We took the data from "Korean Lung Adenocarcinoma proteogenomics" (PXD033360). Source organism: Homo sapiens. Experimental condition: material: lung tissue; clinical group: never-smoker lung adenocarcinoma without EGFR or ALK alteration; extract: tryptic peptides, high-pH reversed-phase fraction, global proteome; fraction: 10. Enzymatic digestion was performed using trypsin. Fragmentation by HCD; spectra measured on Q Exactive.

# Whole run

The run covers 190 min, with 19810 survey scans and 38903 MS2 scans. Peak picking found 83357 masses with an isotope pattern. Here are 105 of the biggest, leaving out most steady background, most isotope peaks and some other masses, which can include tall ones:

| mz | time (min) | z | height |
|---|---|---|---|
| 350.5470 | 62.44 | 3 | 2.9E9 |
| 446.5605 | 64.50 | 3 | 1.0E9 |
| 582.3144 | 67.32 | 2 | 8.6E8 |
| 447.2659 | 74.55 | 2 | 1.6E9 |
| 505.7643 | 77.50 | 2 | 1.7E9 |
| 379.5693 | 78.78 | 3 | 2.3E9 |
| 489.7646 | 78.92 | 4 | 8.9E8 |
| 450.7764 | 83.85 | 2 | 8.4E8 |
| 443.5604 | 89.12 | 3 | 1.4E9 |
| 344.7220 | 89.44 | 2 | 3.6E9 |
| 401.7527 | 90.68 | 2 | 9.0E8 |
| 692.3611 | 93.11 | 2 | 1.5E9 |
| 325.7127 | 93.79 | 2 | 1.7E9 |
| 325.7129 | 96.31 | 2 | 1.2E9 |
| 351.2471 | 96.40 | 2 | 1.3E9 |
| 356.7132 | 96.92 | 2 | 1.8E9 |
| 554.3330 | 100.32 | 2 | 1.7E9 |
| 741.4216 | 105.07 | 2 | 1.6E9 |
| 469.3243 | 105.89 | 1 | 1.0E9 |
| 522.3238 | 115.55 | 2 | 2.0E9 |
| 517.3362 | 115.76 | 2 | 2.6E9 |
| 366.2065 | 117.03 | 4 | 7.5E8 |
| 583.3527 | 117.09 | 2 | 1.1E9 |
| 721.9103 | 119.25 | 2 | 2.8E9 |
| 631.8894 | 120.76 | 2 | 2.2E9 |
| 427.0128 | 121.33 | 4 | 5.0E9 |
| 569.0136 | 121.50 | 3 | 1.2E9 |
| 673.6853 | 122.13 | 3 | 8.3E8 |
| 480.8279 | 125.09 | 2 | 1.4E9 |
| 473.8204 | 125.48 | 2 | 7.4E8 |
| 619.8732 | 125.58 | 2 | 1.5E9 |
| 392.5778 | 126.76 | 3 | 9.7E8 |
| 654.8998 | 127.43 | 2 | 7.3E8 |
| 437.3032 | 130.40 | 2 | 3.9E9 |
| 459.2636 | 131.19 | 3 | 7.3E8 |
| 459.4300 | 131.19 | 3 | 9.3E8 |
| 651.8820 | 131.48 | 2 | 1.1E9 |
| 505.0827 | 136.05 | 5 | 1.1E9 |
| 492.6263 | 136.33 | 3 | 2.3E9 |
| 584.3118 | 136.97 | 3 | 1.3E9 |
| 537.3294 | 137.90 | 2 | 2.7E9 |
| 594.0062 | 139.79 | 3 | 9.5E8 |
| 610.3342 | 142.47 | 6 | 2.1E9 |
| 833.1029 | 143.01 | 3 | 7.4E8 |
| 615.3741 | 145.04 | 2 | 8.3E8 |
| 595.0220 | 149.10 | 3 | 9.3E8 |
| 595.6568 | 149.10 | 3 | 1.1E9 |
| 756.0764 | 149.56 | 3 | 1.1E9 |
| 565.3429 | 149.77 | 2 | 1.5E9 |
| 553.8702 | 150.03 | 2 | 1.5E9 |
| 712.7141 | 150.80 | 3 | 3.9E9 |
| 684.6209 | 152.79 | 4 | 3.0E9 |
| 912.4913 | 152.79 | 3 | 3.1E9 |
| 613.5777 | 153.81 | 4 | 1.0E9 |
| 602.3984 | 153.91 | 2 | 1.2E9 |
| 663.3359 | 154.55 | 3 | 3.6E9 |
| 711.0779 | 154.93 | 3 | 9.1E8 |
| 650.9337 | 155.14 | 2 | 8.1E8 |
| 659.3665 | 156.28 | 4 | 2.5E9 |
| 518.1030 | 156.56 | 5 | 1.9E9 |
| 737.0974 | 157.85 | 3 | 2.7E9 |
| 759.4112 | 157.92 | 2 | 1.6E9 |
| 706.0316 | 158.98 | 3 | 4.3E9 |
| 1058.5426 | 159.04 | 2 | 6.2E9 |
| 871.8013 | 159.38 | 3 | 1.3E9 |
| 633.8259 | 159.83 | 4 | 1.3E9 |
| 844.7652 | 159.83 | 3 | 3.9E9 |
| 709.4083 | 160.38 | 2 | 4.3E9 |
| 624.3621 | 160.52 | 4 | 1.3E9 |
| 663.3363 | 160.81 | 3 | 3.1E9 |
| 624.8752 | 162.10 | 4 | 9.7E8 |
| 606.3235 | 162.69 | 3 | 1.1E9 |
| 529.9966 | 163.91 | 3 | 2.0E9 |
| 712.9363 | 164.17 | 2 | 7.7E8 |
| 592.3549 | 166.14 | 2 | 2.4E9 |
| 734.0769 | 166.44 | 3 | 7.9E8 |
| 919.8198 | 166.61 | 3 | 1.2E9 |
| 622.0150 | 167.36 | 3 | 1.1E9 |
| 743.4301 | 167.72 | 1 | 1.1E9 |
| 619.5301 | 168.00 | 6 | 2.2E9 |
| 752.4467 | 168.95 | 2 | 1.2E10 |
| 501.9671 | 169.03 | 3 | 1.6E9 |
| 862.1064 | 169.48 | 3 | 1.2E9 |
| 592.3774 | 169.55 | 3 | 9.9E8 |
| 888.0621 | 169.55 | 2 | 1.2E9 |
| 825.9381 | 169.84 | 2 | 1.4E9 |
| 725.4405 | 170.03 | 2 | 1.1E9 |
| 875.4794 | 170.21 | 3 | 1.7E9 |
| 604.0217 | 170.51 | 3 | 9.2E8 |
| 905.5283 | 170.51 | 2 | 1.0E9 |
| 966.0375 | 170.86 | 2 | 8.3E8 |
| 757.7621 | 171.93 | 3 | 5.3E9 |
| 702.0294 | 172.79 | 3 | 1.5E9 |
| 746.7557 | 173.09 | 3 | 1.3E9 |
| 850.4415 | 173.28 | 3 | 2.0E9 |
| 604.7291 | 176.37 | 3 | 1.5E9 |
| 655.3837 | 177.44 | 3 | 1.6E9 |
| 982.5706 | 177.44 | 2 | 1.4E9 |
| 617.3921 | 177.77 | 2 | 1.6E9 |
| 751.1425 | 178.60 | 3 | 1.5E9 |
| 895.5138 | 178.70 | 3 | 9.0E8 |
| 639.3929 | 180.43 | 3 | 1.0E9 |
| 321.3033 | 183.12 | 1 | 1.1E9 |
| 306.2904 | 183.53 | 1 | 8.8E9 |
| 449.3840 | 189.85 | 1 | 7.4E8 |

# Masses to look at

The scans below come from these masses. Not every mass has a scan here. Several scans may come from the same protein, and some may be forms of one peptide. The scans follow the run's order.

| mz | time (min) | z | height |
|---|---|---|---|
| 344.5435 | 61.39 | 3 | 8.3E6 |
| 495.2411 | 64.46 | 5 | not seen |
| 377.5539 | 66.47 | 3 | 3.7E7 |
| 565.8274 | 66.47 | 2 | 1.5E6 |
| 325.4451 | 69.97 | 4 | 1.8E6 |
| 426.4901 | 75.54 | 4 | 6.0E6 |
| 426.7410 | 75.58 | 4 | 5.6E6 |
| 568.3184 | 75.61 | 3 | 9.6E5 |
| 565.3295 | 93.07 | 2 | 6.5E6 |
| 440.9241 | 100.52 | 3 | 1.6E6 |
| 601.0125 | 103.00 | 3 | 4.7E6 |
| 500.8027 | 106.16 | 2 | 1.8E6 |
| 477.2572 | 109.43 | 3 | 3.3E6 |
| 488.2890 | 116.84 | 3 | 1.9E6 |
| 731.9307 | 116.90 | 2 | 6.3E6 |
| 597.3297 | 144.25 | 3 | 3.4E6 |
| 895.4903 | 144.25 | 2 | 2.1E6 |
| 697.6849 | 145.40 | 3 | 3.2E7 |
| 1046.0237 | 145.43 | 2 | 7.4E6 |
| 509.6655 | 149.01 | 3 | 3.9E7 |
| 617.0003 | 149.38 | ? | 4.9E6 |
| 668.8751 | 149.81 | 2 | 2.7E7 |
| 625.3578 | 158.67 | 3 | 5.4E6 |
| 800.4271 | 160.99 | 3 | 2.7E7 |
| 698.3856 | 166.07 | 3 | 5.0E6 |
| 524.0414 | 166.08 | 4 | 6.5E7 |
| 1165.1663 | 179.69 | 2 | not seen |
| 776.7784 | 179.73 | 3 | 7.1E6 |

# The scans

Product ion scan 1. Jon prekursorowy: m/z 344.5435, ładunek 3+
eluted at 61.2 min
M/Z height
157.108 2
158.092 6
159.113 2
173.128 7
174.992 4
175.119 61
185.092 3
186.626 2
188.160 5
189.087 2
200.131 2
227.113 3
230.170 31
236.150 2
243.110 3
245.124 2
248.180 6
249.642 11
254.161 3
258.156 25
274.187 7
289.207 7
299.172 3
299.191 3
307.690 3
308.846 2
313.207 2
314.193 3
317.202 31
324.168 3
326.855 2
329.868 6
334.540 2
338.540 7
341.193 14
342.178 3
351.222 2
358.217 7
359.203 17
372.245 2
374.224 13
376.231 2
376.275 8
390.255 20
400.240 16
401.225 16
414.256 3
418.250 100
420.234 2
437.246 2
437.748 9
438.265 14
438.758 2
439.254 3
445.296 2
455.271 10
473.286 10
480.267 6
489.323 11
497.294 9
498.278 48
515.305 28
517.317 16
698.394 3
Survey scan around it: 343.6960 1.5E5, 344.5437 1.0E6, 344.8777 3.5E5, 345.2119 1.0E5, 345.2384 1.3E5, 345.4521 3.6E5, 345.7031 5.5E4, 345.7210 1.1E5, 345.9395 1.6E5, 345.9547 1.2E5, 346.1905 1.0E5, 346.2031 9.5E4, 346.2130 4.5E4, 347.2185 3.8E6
Peak assignments:
- 175.12: y1
- 515.31: y4
- 258.16: y4++
- 307.69: y5++
- 358.22: y6++
- 317.20: b1
- 418.25: b2
- 517.32: b3
- 157.11: y1-H2O
- 158.09: y1-NH3
- 313.21: y2-H2O
- 314.19: y2-NH3
- 401.23: y3-NH3
- 497.29: y4-H2O
- 498.28: y4-NH3
- 249.64: y4-NH3++
- 698.39: y6-NH3
- 400.24: b2-H2O
- 289.21: a1
- 390.26: a2
- 489.32: a3
- 338.54: p-H2O+++
- 185.09: int PS
- 341.19: int PSR
- 230.17: intact tag
Proposed sequence: [TMT6plex]-STVPSRR (probable)

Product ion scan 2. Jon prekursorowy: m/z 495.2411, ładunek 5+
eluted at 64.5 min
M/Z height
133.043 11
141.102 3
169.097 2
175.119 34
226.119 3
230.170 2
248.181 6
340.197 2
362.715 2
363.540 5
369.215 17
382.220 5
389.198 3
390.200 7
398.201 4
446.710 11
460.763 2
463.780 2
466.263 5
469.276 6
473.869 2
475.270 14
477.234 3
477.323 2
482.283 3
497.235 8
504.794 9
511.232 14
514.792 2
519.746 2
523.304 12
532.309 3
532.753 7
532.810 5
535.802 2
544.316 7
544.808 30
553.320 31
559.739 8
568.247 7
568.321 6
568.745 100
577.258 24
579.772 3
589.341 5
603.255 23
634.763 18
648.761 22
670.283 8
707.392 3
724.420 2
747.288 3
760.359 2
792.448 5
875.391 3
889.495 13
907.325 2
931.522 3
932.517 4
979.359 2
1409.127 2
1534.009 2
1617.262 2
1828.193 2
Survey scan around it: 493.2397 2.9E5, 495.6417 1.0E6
Peak assignments:
- 175.12: y1
- 724.42: y6
- 362.72: y6++
- 469.28: y8++
- 504.79: y9++
- 553.32: y10++
- 369.22: y10+++
- 390.20: b1
- 477.23: b2
- 389.20: b5++
- 446.71: b6++
- 511.23: b7++
- 568.75: b8++
- 648.76: b9++
- 482.28: y4-NH3
- 707.39: y6-NH3
- 460.76: y8-NH3++
- 544.81: y10-NH3++
- 760.36: b5-NH3
- 875.39: b6-NH3
- 559.74: b8-H2O++
- 141.10: int AP-CO
- 169.10: int AP
- 226.12: int PQ
- 382.22: int RPQ
- 133.04: Imm-C(cam)
- 230.17: intact tag
Proposed sequence: [TMT6plex]-C[Carbamidomethyl]SSGRDEDC[Carbamidomethyl]APAGRPQPARR (secure)

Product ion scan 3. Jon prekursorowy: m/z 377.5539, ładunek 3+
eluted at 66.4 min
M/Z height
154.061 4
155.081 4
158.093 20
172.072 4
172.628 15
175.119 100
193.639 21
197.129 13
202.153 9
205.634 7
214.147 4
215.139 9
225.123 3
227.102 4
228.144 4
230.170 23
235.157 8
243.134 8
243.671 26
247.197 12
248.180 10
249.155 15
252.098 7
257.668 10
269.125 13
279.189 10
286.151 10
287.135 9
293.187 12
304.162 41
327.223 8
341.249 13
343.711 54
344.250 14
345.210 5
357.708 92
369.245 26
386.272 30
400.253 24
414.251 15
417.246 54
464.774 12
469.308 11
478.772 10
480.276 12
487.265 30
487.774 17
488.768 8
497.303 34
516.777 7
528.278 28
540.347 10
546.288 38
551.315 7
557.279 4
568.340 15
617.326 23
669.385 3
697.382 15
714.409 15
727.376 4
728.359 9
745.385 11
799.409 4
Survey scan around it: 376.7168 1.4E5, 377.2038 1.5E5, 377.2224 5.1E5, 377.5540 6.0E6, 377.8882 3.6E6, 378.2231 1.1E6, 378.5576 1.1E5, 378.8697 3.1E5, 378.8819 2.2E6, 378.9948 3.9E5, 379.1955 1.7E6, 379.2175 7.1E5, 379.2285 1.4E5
Peak assignments:
- 175.12: y1
- 304.16: y2
- 417.25: y3
- 546.29: y4
- 617.33: y5
- 745.39: y6
- 386.27: b1
- 193.64: b1++
- 257.67: b2++
- 293.19: b3++
- 714.41: b4
- 357.71: b4++
- 414.25: b5++
- 478.77: b6++
- 158.09: y1-NH3
- 286.15: y2-H2O
- 287.14: y2-NH3
- 528.28: y4-H2O
- 727.38: y6-H2O
- 728.36: y6-NH3
- 497.30: b2-NH3
- 249.16: b2-NH3++
- 568.34: b3-NH3
- 697.38: b4-NH3
- 215.14: int EI-CO
- 225.12: int EI-H2O
- 243.13: int EI
- 230.17: intact tag
Proposed sequence: [TMT6plex]-RQAEIER (secure)

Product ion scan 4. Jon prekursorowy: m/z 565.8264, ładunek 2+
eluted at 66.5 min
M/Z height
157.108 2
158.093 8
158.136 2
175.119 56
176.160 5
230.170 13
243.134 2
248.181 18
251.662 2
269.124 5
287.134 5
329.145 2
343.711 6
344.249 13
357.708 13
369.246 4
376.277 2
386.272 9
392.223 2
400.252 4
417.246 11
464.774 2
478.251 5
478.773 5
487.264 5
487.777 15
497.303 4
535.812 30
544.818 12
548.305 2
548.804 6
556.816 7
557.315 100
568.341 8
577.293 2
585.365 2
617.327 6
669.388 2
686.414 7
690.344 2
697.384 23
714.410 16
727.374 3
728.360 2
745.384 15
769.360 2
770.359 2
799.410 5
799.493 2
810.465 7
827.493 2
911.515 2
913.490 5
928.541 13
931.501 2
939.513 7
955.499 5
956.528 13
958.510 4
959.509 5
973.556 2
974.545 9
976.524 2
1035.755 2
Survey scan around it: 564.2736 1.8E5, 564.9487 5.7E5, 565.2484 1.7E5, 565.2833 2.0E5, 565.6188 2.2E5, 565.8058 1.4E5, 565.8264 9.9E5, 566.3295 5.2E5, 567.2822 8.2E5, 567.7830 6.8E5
The same neutral mass as scan 3, at another charge and at about the same time. Shared peaks include scan 3's b1, b4, b4++, b6++, y1, y3, y5 and y6.
Peak assignments:
- 175.12: y1
- 417.25: y3
- 617.33: y5
- 745.38: y6
- 386.27: b1
- 585.37: b3
- 714.41: b4
- 357.71: b4++
- 827.49: b5
- 956.53: b6
- 478.77: b6++
- 157.11: y1-H2O
- 158.09: y1-NH3
- 287.13: y2-NH3
- 727.37: y6-H2O
- 728.36: y6-NH3
- 497.30: b2-NH3
- 568.34: b3-NH3
- 697.38: b4-NH3
- 810.47: b5-NH3
- 939.51: b6-NH3
- 686.41: a4
- 928.54: a6
- 557.32: p-NH3++
- 243.13: int EI
- 329.15: int QAE
- 230.17: intact tag
Proposed sequence: [TMT6plex]-RQAEIER (secure)

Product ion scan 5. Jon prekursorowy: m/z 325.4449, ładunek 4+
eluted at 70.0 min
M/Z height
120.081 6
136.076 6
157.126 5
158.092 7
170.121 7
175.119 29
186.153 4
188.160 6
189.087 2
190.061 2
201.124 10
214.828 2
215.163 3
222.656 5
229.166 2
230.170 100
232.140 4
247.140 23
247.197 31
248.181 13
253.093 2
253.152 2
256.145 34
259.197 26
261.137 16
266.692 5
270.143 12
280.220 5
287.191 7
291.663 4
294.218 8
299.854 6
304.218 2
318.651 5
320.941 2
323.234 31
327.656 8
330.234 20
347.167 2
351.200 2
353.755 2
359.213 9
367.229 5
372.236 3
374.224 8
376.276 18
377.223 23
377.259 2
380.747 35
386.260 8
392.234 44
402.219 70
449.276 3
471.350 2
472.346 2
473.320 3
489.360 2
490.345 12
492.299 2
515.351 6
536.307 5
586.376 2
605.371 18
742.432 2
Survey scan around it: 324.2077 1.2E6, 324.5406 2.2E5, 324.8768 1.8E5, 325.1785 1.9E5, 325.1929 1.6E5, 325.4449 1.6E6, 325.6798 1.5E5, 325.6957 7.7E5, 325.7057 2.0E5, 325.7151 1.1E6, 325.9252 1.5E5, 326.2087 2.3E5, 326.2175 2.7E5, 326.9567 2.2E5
Peak assignments:
- 376.28: y1
- 266.69: y2++
- 380.75: y4++
- 449.28: y5++
- 299.85: y5+++
- 402.22: b2
- 270.14: b3++
- 515.35: y2-NH3
- 372.24: y4-NH3++
- 261.14: b3-H2O++
- 374.22: a2
- 320.94: p-H2O++++
- 230.17: intact tag
Proposed sequence: [TMT6plex]-DGHVERK[TMT6plex] (uncertain)

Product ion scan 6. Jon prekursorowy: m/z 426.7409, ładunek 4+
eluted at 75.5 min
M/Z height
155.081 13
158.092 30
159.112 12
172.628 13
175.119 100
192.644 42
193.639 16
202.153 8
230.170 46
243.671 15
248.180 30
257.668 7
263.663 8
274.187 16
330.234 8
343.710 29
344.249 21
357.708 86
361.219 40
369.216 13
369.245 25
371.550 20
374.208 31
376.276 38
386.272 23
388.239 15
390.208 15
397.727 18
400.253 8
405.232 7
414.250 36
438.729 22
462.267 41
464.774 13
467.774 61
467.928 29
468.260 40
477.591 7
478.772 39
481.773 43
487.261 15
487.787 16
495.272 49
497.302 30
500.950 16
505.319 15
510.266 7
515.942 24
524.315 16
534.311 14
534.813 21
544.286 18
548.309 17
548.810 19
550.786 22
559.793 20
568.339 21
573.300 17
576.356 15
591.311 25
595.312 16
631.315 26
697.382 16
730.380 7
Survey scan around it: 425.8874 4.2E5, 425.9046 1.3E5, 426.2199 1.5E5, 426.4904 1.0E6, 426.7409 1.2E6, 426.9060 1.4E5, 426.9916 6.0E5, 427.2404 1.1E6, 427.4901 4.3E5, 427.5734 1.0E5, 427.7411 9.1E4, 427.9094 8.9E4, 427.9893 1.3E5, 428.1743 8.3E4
Peak assignments:
- 175.12: y1
- 274.19: y2
- 361.22: y3
- 462.27: y4
- 591.31: y5
- 374.21: y6++
- 438.73: y7++
- 495.27: y8++
- 559.79: y9++
- 595.31: y10++
- 386.27: b1
- 193.64: b1++
- 257.67: b2++
- 357.71: b4++
- 414.25: b5++
- 478.77: b6++
- 371.55: b7+++
- 158.09: y1-NH3
- 573.30: y5-H2O
- 730.38: y6-NH3
- 550.79: y9-H2O++
- 497.30: b2-NH3
- 568.34: b3-NH3
- 697.38: b4-NH3
- 548.31: b7-NH3++
- 230.17: intact tag
- 548.81: b7-NH3++ isotope
Proposed sequence: [TMT6plex]-RQAEIERETSVR selected as M+1 (secure)

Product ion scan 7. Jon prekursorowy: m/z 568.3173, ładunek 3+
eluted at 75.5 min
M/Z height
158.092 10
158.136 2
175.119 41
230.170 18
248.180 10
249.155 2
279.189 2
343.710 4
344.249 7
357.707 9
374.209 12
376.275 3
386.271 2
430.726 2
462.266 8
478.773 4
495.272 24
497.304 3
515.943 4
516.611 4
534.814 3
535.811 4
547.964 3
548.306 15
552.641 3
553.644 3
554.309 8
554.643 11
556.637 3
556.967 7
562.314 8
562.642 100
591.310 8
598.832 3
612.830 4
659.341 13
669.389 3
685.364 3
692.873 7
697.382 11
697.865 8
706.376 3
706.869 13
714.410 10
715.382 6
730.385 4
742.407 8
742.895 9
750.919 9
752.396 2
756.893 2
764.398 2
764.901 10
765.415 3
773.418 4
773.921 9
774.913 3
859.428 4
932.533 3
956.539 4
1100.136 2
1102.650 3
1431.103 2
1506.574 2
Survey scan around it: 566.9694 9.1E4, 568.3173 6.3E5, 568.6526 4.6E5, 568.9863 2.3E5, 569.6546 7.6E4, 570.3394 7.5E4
Compared with scan 3, this peptide measures about 572.29 Da heavier. Shared peaks include scan 3's b1, b4, b4++, b6++ and y1.
Peak assignments:
- 175.12: y1
- 462.27: y4
- 591.31: y5
- 374.21: y6++
- 495.27: y8++
- 659.34: y11++
- 386.27: b1
- 714.41: b4
- 357.71: b4++
- 956.54: b6
- 478.77: b6++
- 715.38: b10++
- 158.09: y1-NH3
- 730.39: y6-NH3
- 859.43: y7-NH3
- 497.30: b2-NH3
- 249.16: b2-NH3++
- 697.38: b4-NH3
- 548.31: b7-NH3++
- 612.83: b8-NH3++
- 706.38: b10-H2O++
- 706.87: b10-NH3++
- 562.31: p-H2O+++
- 562.64: p-NH3+++
- 230.17: intact tag
Proposed sequence: [TMT6plex]-RQAEIERETSVR (secure)

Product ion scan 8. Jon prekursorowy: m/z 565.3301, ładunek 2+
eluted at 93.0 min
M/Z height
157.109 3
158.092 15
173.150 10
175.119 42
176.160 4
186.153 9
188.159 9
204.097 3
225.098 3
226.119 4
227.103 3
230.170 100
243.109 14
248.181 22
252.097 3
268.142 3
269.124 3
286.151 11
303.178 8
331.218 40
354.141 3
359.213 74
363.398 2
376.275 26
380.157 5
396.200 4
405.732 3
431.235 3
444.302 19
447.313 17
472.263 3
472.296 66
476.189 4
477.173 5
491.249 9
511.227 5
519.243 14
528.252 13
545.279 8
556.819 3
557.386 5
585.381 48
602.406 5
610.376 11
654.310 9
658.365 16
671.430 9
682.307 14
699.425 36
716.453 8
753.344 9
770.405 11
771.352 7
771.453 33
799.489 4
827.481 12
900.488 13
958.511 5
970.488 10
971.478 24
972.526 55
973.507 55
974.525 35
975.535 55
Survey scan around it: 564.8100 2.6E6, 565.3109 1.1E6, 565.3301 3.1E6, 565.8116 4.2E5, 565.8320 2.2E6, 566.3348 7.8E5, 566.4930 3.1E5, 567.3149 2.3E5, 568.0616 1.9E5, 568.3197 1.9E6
Peak assignments:
- 175.12: y1
- 303.18: y2
- 431.24: y3
- 545.28: y4
- 658.37: y5
- 771.45: y6
- 359.21: b1
- 472.30: b2
- 585.38: b3
- 699.43: b4
- 827.48: b5
- 157.11: y1-H2O
- 158.09: y1-NH3
- 286.15: y2-NH3
- 528.25: y4-NH3
- 331.22: a1
- 444.30: a2
- 557.39: a3
- 671.43: a4
- 799.49: a5
- 556.82: p-NH3++
- 243.11: int NQ
- 230.17: intact tag
Proposed sequence: [TMT6plex]-EIINQQR (secure)

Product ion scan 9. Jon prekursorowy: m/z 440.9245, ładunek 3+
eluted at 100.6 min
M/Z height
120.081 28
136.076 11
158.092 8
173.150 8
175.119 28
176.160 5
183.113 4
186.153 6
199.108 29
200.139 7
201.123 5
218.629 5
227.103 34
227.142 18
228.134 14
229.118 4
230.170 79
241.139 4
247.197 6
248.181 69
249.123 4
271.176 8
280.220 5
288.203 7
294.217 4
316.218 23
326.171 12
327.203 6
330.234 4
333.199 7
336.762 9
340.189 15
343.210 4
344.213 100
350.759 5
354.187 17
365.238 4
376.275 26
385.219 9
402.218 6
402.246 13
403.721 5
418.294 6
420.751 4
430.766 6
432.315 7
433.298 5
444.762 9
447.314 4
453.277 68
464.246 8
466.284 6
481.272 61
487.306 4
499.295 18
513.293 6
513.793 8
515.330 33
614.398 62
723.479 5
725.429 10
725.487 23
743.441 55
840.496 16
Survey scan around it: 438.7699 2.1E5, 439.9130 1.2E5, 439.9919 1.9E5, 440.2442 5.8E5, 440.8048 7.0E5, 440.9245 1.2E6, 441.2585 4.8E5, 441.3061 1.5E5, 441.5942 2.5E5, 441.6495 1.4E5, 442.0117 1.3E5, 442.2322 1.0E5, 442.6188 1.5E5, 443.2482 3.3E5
Peak assignments:
- 175.12: y1
- 288.20: y2
- 402.25: y3
- 515.33: y4
- 614.40: y5
- 743.44: y6
- 840.50: y7
- 420.75: y7++
- 344.21: b1
- 481.27: b2
- 241.14: b2++
- 354.19: b4++
- 403.72: b5++
- 158.09: y1-NH3
- 271.18: y2-NH3
- 385.22: y3-NH3
- 725.43: y6-H2O
- 464.25: b2-NH3
- 316.22: a1
- 453.28: a2
- 199.11: int PE-CO
- 200.14: int LN-CO
- 201.12: int EV-CO
- 227.10: int PE
- 228.13: int LN
- 229.12: int EV
- 326.17: int PEV
- 327.20: int VLN
- 230.17: intact tag
Proposed sequence: [TMT6plex]-NHPEVLNIR (secure)

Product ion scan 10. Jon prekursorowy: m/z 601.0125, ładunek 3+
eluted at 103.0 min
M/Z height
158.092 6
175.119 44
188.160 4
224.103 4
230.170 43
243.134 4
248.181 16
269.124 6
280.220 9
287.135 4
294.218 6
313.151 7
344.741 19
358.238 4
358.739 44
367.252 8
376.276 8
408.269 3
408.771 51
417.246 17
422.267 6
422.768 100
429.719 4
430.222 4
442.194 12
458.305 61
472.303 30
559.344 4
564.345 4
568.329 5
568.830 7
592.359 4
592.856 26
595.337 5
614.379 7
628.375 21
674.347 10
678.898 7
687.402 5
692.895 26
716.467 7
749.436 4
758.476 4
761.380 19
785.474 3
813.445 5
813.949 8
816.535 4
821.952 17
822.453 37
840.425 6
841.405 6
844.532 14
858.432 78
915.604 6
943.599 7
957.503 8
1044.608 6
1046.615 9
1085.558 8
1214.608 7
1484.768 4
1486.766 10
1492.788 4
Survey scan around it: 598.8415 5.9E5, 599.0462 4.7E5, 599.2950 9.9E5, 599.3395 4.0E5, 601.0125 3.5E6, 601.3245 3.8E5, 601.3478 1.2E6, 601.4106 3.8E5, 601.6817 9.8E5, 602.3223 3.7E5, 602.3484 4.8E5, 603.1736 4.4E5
Peak assignments:
- 175.12: y1
- 417.25: y3
- 674.35: y6
- 761.38: y7
- 858.43: y8
- 429.72: y8++
- 957.50: y9
- 1085.56: y10
- 1214.61: y11
- 294.22: b1++
- 716.47: b2
- 358.74: b2++
- 844.53: b3
- 422.77: b3++
- 943.60: b4
- 472.30: b4++
- 564.35: b6++
- 592.86: b7++
- 628.38: b8++
- 692.90: b9++
- 749.44: b10++
- 158.09: y1-NH3
- 287.14: y2-NH3
- 840.43: y8-H2O
- 841.41: y8-NH3
- 816.54: a3
- 915.60: a4
- 595.34: p-NH3+++
- 243.13: int EL
- 313.15: int PSGA
- 442.19: int PSGAE
- 230.17: intact tag
- 430.22: y8++ isotope
Proposed sequence: [TMT6plex]-K[TMT6plex]EQVPSGAELER (secure)

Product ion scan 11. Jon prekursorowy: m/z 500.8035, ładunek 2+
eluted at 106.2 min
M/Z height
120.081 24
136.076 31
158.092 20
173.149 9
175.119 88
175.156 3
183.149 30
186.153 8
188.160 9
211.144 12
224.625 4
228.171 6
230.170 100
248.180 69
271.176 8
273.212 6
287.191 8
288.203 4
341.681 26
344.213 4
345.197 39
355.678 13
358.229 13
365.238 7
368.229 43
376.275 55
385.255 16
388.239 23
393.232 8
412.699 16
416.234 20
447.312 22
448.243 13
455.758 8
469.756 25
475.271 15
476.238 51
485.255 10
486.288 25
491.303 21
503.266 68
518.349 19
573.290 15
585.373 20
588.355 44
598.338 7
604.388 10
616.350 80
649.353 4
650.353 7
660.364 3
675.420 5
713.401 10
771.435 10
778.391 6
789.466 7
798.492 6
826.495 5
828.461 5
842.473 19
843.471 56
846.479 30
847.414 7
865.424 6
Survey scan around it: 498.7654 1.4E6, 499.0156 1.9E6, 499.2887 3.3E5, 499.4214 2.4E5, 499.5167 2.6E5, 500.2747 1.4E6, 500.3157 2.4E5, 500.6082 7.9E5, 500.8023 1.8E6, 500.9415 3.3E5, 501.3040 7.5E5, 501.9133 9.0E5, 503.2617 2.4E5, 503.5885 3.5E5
Peak assignments:
- 175.12: y1
- 288.20: y2
- 385.26: y3
- 585.37: y5
- 287.19: b1
- 416.23: b2
- 503.27: b3
- 616.35: b4
- 713.40: b5
- 826.50: b6
- 158.09: y1-NH3
- 271.18: y2-NH3
- 368.23: y3-NH3
- 485.26: b3-H2O
- 598.34: b4-H2O
- 388.24: a2
- 475.27: a3
- 588.36: a4
- 798.49: a6
- 230.17: intact tag
Proposed sequence: [TMT6plex]-GESIPIR (secure)

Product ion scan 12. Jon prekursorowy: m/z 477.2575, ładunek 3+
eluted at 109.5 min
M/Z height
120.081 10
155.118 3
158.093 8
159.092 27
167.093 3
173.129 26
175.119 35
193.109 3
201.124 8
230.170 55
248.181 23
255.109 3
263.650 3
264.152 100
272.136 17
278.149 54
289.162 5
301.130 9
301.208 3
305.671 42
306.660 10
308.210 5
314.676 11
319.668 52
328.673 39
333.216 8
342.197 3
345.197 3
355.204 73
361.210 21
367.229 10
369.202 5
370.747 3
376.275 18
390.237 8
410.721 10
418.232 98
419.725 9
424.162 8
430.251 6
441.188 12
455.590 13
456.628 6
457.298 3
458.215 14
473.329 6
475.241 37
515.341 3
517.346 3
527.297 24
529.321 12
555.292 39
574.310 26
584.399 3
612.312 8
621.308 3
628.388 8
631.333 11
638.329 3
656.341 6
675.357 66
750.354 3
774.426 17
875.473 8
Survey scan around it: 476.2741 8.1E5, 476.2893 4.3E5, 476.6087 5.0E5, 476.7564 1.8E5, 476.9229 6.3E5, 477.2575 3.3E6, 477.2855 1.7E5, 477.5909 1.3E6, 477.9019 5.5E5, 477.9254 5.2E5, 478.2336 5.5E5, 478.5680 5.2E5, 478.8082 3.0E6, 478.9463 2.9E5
Peak assignments:
- 175.12: y1
- 289.16: y2
- 475.24: y3
- 574.31: y4
- 675.36: y5
- 774.43: y6
- 875.47: y7
- 361.21: b1
- 418.23: b2
- 555.29: b3
- 278.15: b3++
- 656.34: b4
- 328.67: b4++
- 158.09: y1-NH3
- 272.14: y2-NH3
- 458.22: y3-NH3
- 638.33: b4-H2O
- 319.67: b4-H2O++
- 369.20: b5-H2O++
- 419.73: b6-H2O++
- 333.22: a1
- 390.24: a2
- 527.30: a3
- 173.13: int TV-CO
- 201.12: int TV
- 301.13: int WN
- 159.09: Imm-W
- 230.17: intact tag
Proposed sequence: [TMT6plex]-MGHTVTVWNR (secure)

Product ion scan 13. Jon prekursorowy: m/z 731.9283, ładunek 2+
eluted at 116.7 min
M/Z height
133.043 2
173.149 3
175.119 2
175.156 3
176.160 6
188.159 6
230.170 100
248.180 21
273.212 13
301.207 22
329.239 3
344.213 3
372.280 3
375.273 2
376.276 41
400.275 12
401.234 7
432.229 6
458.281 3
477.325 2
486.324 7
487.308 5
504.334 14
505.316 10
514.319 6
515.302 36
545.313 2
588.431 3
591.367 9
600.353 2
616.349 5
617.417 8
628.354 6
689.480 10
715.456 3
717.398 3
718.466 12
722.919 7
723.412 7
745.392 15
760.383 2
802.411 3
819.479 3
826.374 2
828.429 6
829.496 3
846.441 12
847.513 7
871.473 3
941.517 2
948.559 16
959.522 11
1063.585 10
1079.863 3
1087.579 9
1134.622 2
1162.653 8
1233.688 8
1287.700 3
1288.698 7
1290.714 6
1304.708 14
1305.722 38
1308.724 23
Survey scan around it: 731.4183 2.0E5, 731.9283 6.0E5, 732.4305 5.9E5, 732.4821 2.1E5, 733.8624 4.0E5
Peak assignments:
- 376.28: y1
- 504.33: y2
- 617.42: y3
- 718.47: y4
- 847.51: y5
- 948.56: y6
- 1063.59: y7
- 1162.65: y8
- 301.21: b1
- 400.28: b2
- 515.30: b3
- 616.35: b4
- 745.39: b5
- 846.44: b6
- 959.52: b7
- 1087.58: b8
- 486.32: y2-H2O
- 829.50: y5-H2O
- 828.43: b6-H2O
- 941.52: b7-H2O
- 273.21: a1
- 372.28: a2
- 487.31: a3
- 717.40: a5
- 722.92: p-H2O++
- 723.41: p-NH3++
- 230.17: intact tag
Proposed sequence: [TMT6plex]-AVDTETLQK[TMT6plex] (secure)

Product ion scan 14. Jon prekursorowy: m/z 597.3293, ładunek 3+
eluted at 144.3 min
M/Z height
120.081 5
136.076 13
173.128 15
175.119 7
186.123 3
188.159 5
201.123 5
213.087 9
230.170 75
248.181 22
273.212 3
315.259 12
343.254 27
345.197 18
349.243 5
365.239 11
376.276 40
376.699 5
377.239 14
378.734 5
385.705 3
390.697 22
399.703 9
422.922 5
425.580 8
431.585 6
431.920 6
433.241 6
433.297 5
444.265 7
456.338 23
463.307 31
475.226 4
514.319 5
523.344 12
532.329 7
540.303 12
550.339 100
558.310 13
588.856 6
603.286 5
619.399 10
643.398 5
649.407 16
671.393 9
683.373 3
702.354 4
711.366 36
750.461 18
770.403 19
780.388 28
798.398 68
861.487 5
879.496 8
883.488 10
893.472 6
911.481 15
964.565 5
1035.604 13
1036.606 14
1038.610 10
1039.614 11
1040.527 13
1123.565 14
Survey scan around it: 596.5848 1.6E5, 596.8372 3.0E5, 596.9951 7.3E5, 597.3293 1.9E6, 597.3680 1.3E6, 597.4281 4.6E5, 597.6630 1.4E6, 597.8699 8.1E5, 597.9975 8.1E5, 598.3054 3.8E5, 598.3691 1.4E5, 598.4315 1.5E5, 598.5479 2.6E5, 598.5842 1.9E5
Peak assignments:
- 376.28: y1
- 463.31: y2
- 550.34: y3
- 649.41: y4
- 750.46: y5
- 879.50: y6
- 377.24: b1
- 540.30: b2
- 711.37: b4
- 798.40: b5
- 911.48: b6
- 1040.53: b7
- 532.33: y3-H2O
- 861.49: y6-H2O
- 780.39: b5-H2O
- 893.47: b6-H2O
- 1123.57: b8-H2O
- 349.24: a1
- 683.37: a4
- 770.40: a5
- 883.49: a6
- 173.13: int SL-CO
- 201.12: int SL
- 120.08: Imm-F
- 136.08: Imm-Y
- 230.17: intact tag
Proposed sequence: [TMT6plex]-FYGNSLETVSSK[TMT6plex] (secure)

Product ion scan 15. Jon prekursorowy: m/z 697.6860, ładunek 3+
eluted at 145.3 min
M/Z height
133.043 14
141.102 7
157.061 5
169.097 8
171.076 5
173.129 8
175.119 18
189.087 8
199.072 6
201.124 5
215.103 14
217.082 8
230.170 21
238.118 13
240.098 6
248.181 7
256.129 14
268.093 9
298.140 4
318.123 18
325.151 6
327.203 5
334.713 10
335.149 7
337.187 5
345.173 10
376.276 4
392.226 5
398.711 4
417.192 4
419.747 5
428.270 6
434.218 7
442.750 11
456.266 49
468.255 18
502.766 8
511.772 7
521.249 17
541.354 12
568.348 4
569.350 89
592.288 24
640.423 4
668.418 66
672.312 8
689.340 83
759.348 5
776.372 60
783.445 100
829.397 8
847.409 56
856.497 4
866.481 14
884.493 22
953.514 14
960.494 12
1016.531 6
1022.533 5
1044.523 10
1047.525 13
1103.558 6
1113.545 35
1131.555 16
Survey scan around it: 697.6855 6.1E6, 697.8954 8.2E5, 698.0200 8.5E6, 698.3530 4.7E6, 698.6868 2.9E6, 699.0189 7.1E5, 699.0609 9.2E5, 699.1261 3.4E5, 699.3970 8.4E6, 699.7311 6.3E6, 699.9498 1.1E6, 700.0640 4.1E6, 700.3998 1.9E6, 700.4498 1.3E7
Peak assignments:
- 175.12: y1
- 335.15: y2
- 434.22: y3
- 521.25: y4
- 592.29: y5
- 689.34: y6
- 345.17: y6++
- 776.37: y7
- 847.41: y8
- 960.49: y9
- 1047.53: y10
- 456.27: b2
- 569.35: b3
- 668.42: b4
- 783.45: b5
- 884.49: b6
- 1044.52: b7
- 1131.56: b8
- 318.12: y2-NH3
- 417.19: y3-NH3
- 672.31: y6-NH3
- 759.35: y7-NH3
- 829.40: y8-H2O
- 866.48: b6-H2O
- 1113.55: b8-H2O
- 428.27: a2
- 541.35: a3
- 640.42: a4
- 856.50: a6
- 1016.53: a7
- 1103.56: a8
- 141.10: int PA-CO
- 169.10: int PA
- 173.13: int SL-CO
- 189.09: int DT-CO
- 199.07: int DT-H2O
- 201.12: int SL
- 215.10: int VD
- 217.08: int DT
- 238.12: int ASP-H2O
- 256.13: int ASP
- 133.04: Imm-C(cam)
- 230.17: intact tag
Proposed sequence: [TMT6plex]-PEIVDTC[Carbamidomethyl]SLASPASVC[Carbamidomethyl]R (secure)

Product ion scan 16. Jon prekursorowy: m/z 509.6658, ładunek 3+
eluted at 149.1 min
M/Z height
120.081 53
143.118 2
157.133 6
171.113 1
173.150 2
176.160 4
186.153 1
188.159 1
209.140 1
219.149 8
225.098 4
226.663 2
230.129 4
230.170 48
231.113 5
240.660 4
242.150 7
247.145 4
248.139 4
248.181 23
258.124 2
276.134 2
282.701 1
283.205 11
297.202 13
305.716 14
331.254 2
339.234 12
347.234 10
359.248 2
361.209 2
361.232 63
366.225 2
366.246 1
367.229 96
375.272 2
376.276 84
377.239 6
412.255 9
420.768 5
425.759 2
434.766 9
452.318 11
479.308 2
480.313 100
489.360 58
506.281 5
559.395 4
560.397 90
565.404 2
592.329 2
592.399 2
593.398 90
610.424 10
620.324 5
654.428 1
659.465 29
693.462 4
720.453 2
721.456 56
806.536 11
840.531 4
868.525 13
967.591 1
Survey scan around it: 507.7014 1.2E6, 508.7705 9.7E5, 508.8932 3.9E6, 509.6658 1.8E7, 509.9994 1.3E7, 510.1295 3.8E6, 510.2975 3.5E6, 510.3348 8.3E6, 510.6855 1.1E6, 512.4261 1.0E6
Peak assignments:
- 376.28: y1
- 489.36: y2
- 560.40: y3
- 659.47: y4
- 806.54: y5
- 367.23: b1
- 480.31: b2
- 240.66: b2++
- 593.40: b3
- 297.20: b3++
- 721.46: b4
- 361.23: b4++
- 868.53: b5
- 434.77: b5++
- 967.59: b6
- 359.25: y1-NH3
- 425.76: b5-H2O++
- 339.23: a1
- 452.32: a2
- 565.40: a3
- 693.46: a4
- 840.53: a5
- 143.12: int VA-CO
- 171.11: int VA
- 219.15: int FV-CO
- 242.15: int LQ
- 247.15: int FV
- 248.14: int QF-CO
- 276.13: int QF
- 120.08: Imm-F
- 230.17: intact tag
Proposed sequence: [TMT6plex]-HILQFVAIK[TMT6plex] (secure)

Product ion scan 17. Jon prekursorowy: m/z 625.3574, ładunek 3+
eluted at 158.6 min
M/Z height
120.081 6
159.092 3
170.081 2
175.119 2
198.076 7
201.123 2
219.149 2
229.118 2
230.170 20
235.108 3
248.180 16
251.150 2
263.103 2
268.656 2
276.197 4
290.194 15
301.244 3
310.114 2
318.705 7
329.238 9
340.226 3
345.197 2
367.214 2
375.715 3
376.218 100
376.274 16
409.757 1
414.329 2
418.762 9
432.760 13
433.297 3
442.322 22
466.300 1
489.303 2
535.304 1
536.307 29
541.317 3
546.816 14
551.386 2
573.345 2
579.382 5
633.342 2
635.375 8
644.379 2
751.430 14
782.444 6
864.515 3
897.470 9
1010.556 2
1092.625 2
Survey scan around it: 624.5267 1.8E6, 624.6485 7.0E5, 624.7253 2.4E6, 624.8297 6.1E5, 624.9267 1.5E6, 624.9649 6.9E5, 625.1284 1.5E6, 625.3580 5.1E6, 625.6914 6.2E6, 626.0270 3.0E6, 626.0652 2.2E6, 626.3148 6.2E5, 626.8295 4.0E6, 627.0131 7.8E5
Peak assignments:
- 376.27: y1
- 536.31: y2
- 268.66: y2++
- 635.38: y3
- 782.44: y4
- 897.47: y5
- 1010.56: y6
- 329.24: b1
- 442.32: b2
- 579.38: b3
- 290.19: b3++
- 318.71: b4++
- 751.43: b5
- 376.22: b5++
- 864.52: b6
- 432.76: b6++
- 489.30: b7++
- 1092.63: b8
- 546.82: b8++
- 367.21: b5-H2O++
- 301.24: a1
- 414.33: a2
- 551.39: a3
- 201.12: int DL-CO
- 229.12: int DL
- 235.11: int DF-CO
- 251.15: int LH
- 263.10: int DF
- 310.11: int HGD
- 120.08: Imm-F
- 230.17: intact tag
Proposed sequence: [TMT6plex]-VLHGDLIDFVC[Carbamidomethyl]K[TMT6plex] (secure)

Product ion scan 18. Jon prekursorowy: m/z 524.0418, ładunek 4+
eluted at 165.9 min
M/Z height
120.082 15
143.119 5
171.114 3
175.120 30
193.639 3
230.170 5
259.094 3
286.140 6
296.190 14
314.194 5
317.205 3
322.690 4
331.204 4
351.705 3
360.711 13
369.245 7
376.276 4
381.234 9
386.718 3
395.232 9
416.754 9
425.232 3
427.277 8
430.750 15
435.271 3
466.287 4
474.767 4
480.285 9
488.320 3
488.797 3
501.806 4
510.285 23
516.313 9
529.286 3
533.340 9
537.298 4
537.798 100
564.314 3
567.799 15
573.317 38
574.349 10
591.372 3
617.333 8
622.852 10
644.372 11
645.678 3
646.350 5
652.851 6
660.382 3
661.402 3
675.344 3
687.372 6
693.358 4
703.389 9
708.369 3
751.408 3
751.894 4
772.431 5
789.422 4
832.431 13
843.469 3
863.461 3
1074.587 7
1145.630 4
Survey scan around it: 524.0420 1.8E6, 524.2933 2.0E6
Peak assignments:
- 175.12: y1
- 591.37: y4
- 296.19: y4++
- 360.71: y5++
- 425.23: y6++
- 474.77: y7++
- 510.29: y8++
- 567.80: y9++
- 617.33: y10++
- 652.85: y11++
- 193.64: b1++
- 533.34: b2
- 661.40: b3
- 331.20: b3++
- 395.23: b4++
- 430.75: b5++
- 480.29: b6++
- 1074.59: b7
- 537.80: b7++
- 1145.63: b8
- 573.32: b8++
- 622.85: b9++
- 687.37: b10++
- 751.89: b11++
- 314.19: y2-NH3
- 427.28: y3-NH3
- 574.35: y4-NH3
- 703.39: y5-NH3
- 351.71: y5-H2O++
- 832.43: y6-NH3
- 708.37: y12-NH3++
- 516.31: b2-NH3
- 644.37: b3-NH3
- 322.69: b3-NH3++
- 772.43: b4-NH3
- 386.72: b4-NH3++
- 843.47: b5-NH3
- 529.29: b7-NH3++
- 564.31: b8-H2O++
- 143.12: int AV-CO
- 171.11: int AV
- 259.09: int EE
- 286.14: int AVD
- 120.08: Imm-F
- 230.17: intact tag
Proposed sequence: [TMT6plex]-RFQQAVDAVEEFLRR (secure)

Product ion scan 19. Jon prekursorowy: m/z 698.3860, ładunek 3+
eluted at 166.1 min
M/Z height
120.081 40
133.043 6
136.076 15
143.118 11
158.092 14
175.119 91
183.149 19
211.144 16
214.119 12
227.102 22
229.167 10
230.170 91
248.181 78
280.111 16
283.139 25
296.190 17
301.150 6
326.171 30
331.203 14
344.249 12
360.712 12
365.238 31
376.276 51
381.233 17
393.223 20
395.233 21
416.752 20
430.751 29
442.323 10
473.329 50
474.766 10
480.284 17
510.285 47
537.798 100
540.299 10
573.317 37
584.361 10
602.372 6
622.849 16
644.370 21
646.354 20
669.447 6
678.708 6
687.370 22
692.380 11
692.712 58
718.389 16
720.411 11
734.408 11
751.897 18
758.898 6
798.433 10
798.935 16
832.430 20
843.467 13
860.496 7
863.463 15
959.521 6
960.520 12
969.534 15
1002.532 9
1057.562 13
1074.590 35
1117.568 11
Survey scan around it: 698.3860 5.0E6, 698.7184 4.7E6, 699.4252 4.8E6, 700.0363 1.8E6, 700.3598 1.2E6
The same neutral mass as scan 18, at another charge and at about the same time. The peaks in common include that scan's b9++, b10++, b11++, y1, y4++, y5++, y7++ and y8++.
Peak assignments:
- 175.12: y1
- 296.19: y4++
- 720.41: y5
- 360.71: y5++
- 474.77: y7++
- 510.29: y8++
- 331.20: b3++
- 395.23: b4++
- 860.50: b5
- 430.75: b5++
- 480.28: b6++
- 1074.59: b7
- 537.80: b7++
- 573.32: b8++
- 622.85: b9++
- 687.37: b10++
- 751.90: b11++
- 158.09: y1-NH3
- 832.43: y6-NH3
- 1002.53: y8-NH3
- 1117.57: y9-NH3
- 644.37: b3-NH3
- 843.47: b5-NH3
- 1057.56: b7-NH3
- 692.38: p-H2O+++
- 692.71: p-NH3+++
- 120.08: Imm-F
- 230.17: intact tag
Proposed sequence: [TMT6plex]-RFQQAVDAVEEFLRR (secure)

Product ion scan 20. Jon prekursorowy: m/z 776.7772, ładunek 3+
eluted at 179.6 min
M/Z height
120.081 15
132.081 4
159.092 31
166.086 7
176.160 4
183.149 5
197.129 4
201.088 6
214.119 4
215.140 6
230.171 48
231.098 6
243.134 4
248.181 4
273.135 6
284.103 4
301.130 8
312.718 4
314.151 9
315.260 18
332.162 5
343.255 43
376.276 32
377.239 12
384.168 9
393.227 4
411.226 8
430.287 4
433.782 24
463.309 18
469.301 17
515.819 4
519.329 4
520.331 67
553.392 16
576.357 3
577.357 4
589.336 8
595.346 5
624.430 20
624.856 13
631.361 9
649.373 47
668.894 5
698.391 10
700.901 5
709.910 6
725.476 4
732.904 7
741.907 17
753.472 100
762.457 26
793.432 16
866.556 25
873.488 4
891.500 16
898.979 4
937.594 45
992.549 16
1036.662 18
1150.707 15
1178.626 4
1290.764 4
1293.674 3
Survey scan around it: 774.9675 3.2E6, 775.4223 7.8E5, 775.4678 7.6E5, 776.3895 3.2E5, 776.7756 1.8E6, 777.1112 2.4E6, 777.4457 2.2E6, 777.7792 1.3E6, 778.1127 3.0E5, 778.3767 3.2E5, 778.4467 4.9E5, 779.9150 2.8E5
Peak assignments:
- 376.28: y1
- 463.31: y2
- 520.33: y3
- 649.37: y4
- 762.46: y5
- 891.50: y6
- 992.55: y7
- 1178.63: y8
- 343.26: b1
- 553.39: b3
- 624.43: b4
- 753.47: b5
- 866.56: b6
- 937.59: b7
- 1036.66: b8
- 1150.71: b9
- 631.36: y4-H2O
- 873.49: y6-H2O
- 315.26: a1
- 725.48: a5
- 201.09: int AE
- 214.12: int VN
- 215.14: int EI-CO
- 231.10: int TE
- 243.13: int EI
- 273.14: int NW-CO
- 301.13: int NW
- 411.23: int PIAE
- 595.35: int PIAEIA
- 159.09: Imm-W
- 230.17: intact tag
Proposed sequence: [TMT6plex]-IPIAEIAVNWTEIEGSK[TMT6plex] (secure)

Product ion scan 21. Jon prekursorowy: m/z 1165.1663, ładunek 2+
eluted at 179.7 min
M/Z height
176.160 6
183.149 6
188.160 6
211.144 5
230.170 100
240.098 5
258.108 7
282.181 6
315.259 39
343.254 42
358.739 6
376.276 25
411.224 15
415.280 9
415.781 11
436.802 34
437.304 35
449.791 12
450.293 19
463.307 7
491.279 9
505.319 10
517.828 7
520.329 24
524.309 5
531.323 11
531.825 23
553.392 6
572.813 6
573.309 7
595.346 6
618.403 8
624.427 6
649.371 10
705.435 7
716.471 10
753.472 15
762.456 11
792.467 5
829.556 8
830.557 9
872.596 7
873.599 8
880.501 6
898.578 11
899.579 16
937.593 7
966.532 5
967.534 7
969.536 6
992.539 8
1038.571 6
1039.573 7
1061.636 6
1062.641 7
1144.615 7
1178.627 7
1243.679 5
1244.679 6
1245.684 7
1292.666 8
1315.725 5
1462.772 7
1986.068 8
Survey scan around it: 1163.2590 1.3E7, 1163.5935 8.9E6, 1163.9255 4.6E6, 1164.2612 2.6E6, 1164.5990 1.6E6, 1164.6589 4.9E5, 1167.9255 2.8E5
Peak assignments:
- 376.28: y1
- 463.31: y2
- 520.33: y3
- 649.37: y4
- 762.46: y5
- 992.54: y7
- 1178.63: y8
- 1292.67: y9
- 1462.77: y11
- 1986.07: y16
- 343.25: b1
- 553.39: b3
- 624.43: b4
- 753.47: b5
- 937.59: b7
- 315.26: a1
- 282.18: int PIA
- 411.22: int PIAE
- 524.31: int PIAEI
- 595.35: int PIAEIA
- 230.17: intact tag
Proposed sequence: [TMT6plex]-IPIAEIAVNWTEIEGSK[TMT6plex] selected as M+1 (secure)

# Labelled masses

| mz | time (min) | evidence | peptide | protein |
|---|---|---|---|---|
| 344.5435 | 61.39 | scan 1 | [TMT6plex]-STVPSRR | LMO7 |
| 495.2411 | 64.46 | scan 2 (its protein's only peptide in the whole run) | [TMT6plex]-C[Carbamidomethyl]SSGRDEDC[Carbamidomethyl]APAGRPQPARR | ADAMTS7 (rests on one peptide) |
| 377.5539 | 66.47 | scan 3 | [TMT6plex]-RQAEIER | LMO7 |
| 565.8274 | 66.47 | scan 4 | [TMT6plex]-RQAEIER | LMO7 |
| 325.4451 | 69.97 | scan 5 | [TMT6plex]-DGHVERK[TMT6plex] (only a guess) | NUDT9, if the peptide is right |
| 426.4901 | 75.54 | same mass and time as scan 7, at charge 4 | [TMT6plex]-RQAEIERETSVR | LMO7 |
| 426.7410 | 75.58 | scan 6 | [TMT6plex]-RQAEIERETSVR selected as M+1 | LMO7 |
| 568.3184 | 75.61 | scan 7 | [TMT6plex]-RQAEIERETSVR | LMO7 |
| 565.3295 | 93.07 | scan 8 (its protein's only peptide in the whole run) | [TMT6plex]-EIINQQR | NUP214 (rests on one peptide) |
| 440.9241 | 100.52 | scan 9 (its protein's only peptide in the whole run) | [TMT6plex]-NHPEVLNIR | ADAM12 (rests on one peptide) |
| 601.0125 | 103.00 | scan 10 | [TMT6plex]-K[TMT6plex]EQVPSGAELER | LMO7 |
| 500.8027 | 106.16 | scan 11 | [TMT6plex]-GESIPIR | VPS26A (or a close relative) |
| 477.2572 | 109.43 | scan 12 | [TMT6plex]-MGHTVTVWNR | GLYR1 |
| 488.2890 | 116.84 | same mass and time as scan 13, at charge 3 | [TMT6plex]-AVDTETLQK[TMT6plex] | DDX60 |
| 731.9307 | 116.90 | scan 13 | [TMT6plex]-AVDTETLQK[TMT6plex] | DDX60 |
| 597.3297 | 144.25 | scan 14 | [TMT6plex]-FYGNSLETVSSK[TMT6plex] | DDX60 |
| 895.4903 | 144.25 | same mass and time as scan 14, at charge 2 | [TMT6plex]-FYGNSLETVSSK[TMT6plex] | DDX60 |
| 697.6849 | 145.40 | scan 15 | [TMT6plex]-PEIVDTC[Carbamidomethyl]SLASPASVC[Carbamidomethyl]R | LTA4H |
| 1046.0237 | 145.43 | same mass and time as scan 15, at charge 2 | [TMT6plex]-PEIVDTC[Carbamidomethyl]SLASPASVC[Carbamidomethyl]R | LTA4H |
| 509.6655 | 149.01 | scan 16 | [TMT6plex]-HILQFVAIK[TMT6plex] | NUDT9 |
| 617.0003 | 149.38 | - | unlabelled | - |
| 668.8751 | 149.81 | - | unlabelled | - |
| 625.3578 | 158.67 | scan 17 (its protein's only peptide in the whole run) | [TMT6plex]-VLHGDLIDFVC[Carbamidomethyl]K[TMT6plex] | F13B (rests on one peptide) |
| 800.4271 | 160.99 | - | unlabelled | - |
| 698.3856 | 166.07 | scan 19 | [TMT6plex]-RFQQAVDAVEEFLRR | GLYR1 |
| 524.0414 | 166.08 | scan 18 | [TMT6plex]-RFQQAVDAVEEFLRR | GLYR1 |
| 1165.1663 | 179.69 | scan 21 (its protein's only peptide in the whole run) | [TMT6plex]-IPIAEIAVNWTEIEGSK[TMT6plex] selected as M+1 | ALG5 (rests on one peptide) |
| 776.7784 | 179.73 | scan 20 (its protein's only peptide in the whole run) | [TMT6plex]-IPIAEIAVNWTEIEGSK[TMT6plex] | ALG5 (rests on one peptide) |

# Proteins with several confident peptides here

- Scans 1, 3, 4, 6, 7 and 10: 4 peptides of LIM domain only protein 7 (LMO7, Q8WWI1). These scans cover residues 795-801, 1379-1390 and 1456-1467 of its 1683 residues.
- Scans 12, 18 and 19: 2 peptides of Cytokine-like nuclear factor N-PAC (GLYR1, Q49A26). These scans cover residues 78-92 and 289-298 of its 553 residues.
- Scans 13 and 14: 2 peptides of Probable ATP-dependent RNA helicase DDX60 (DDX60, Q8IY21). These scans cover residues 541-552 and 1231-1239 of its 1712 residues.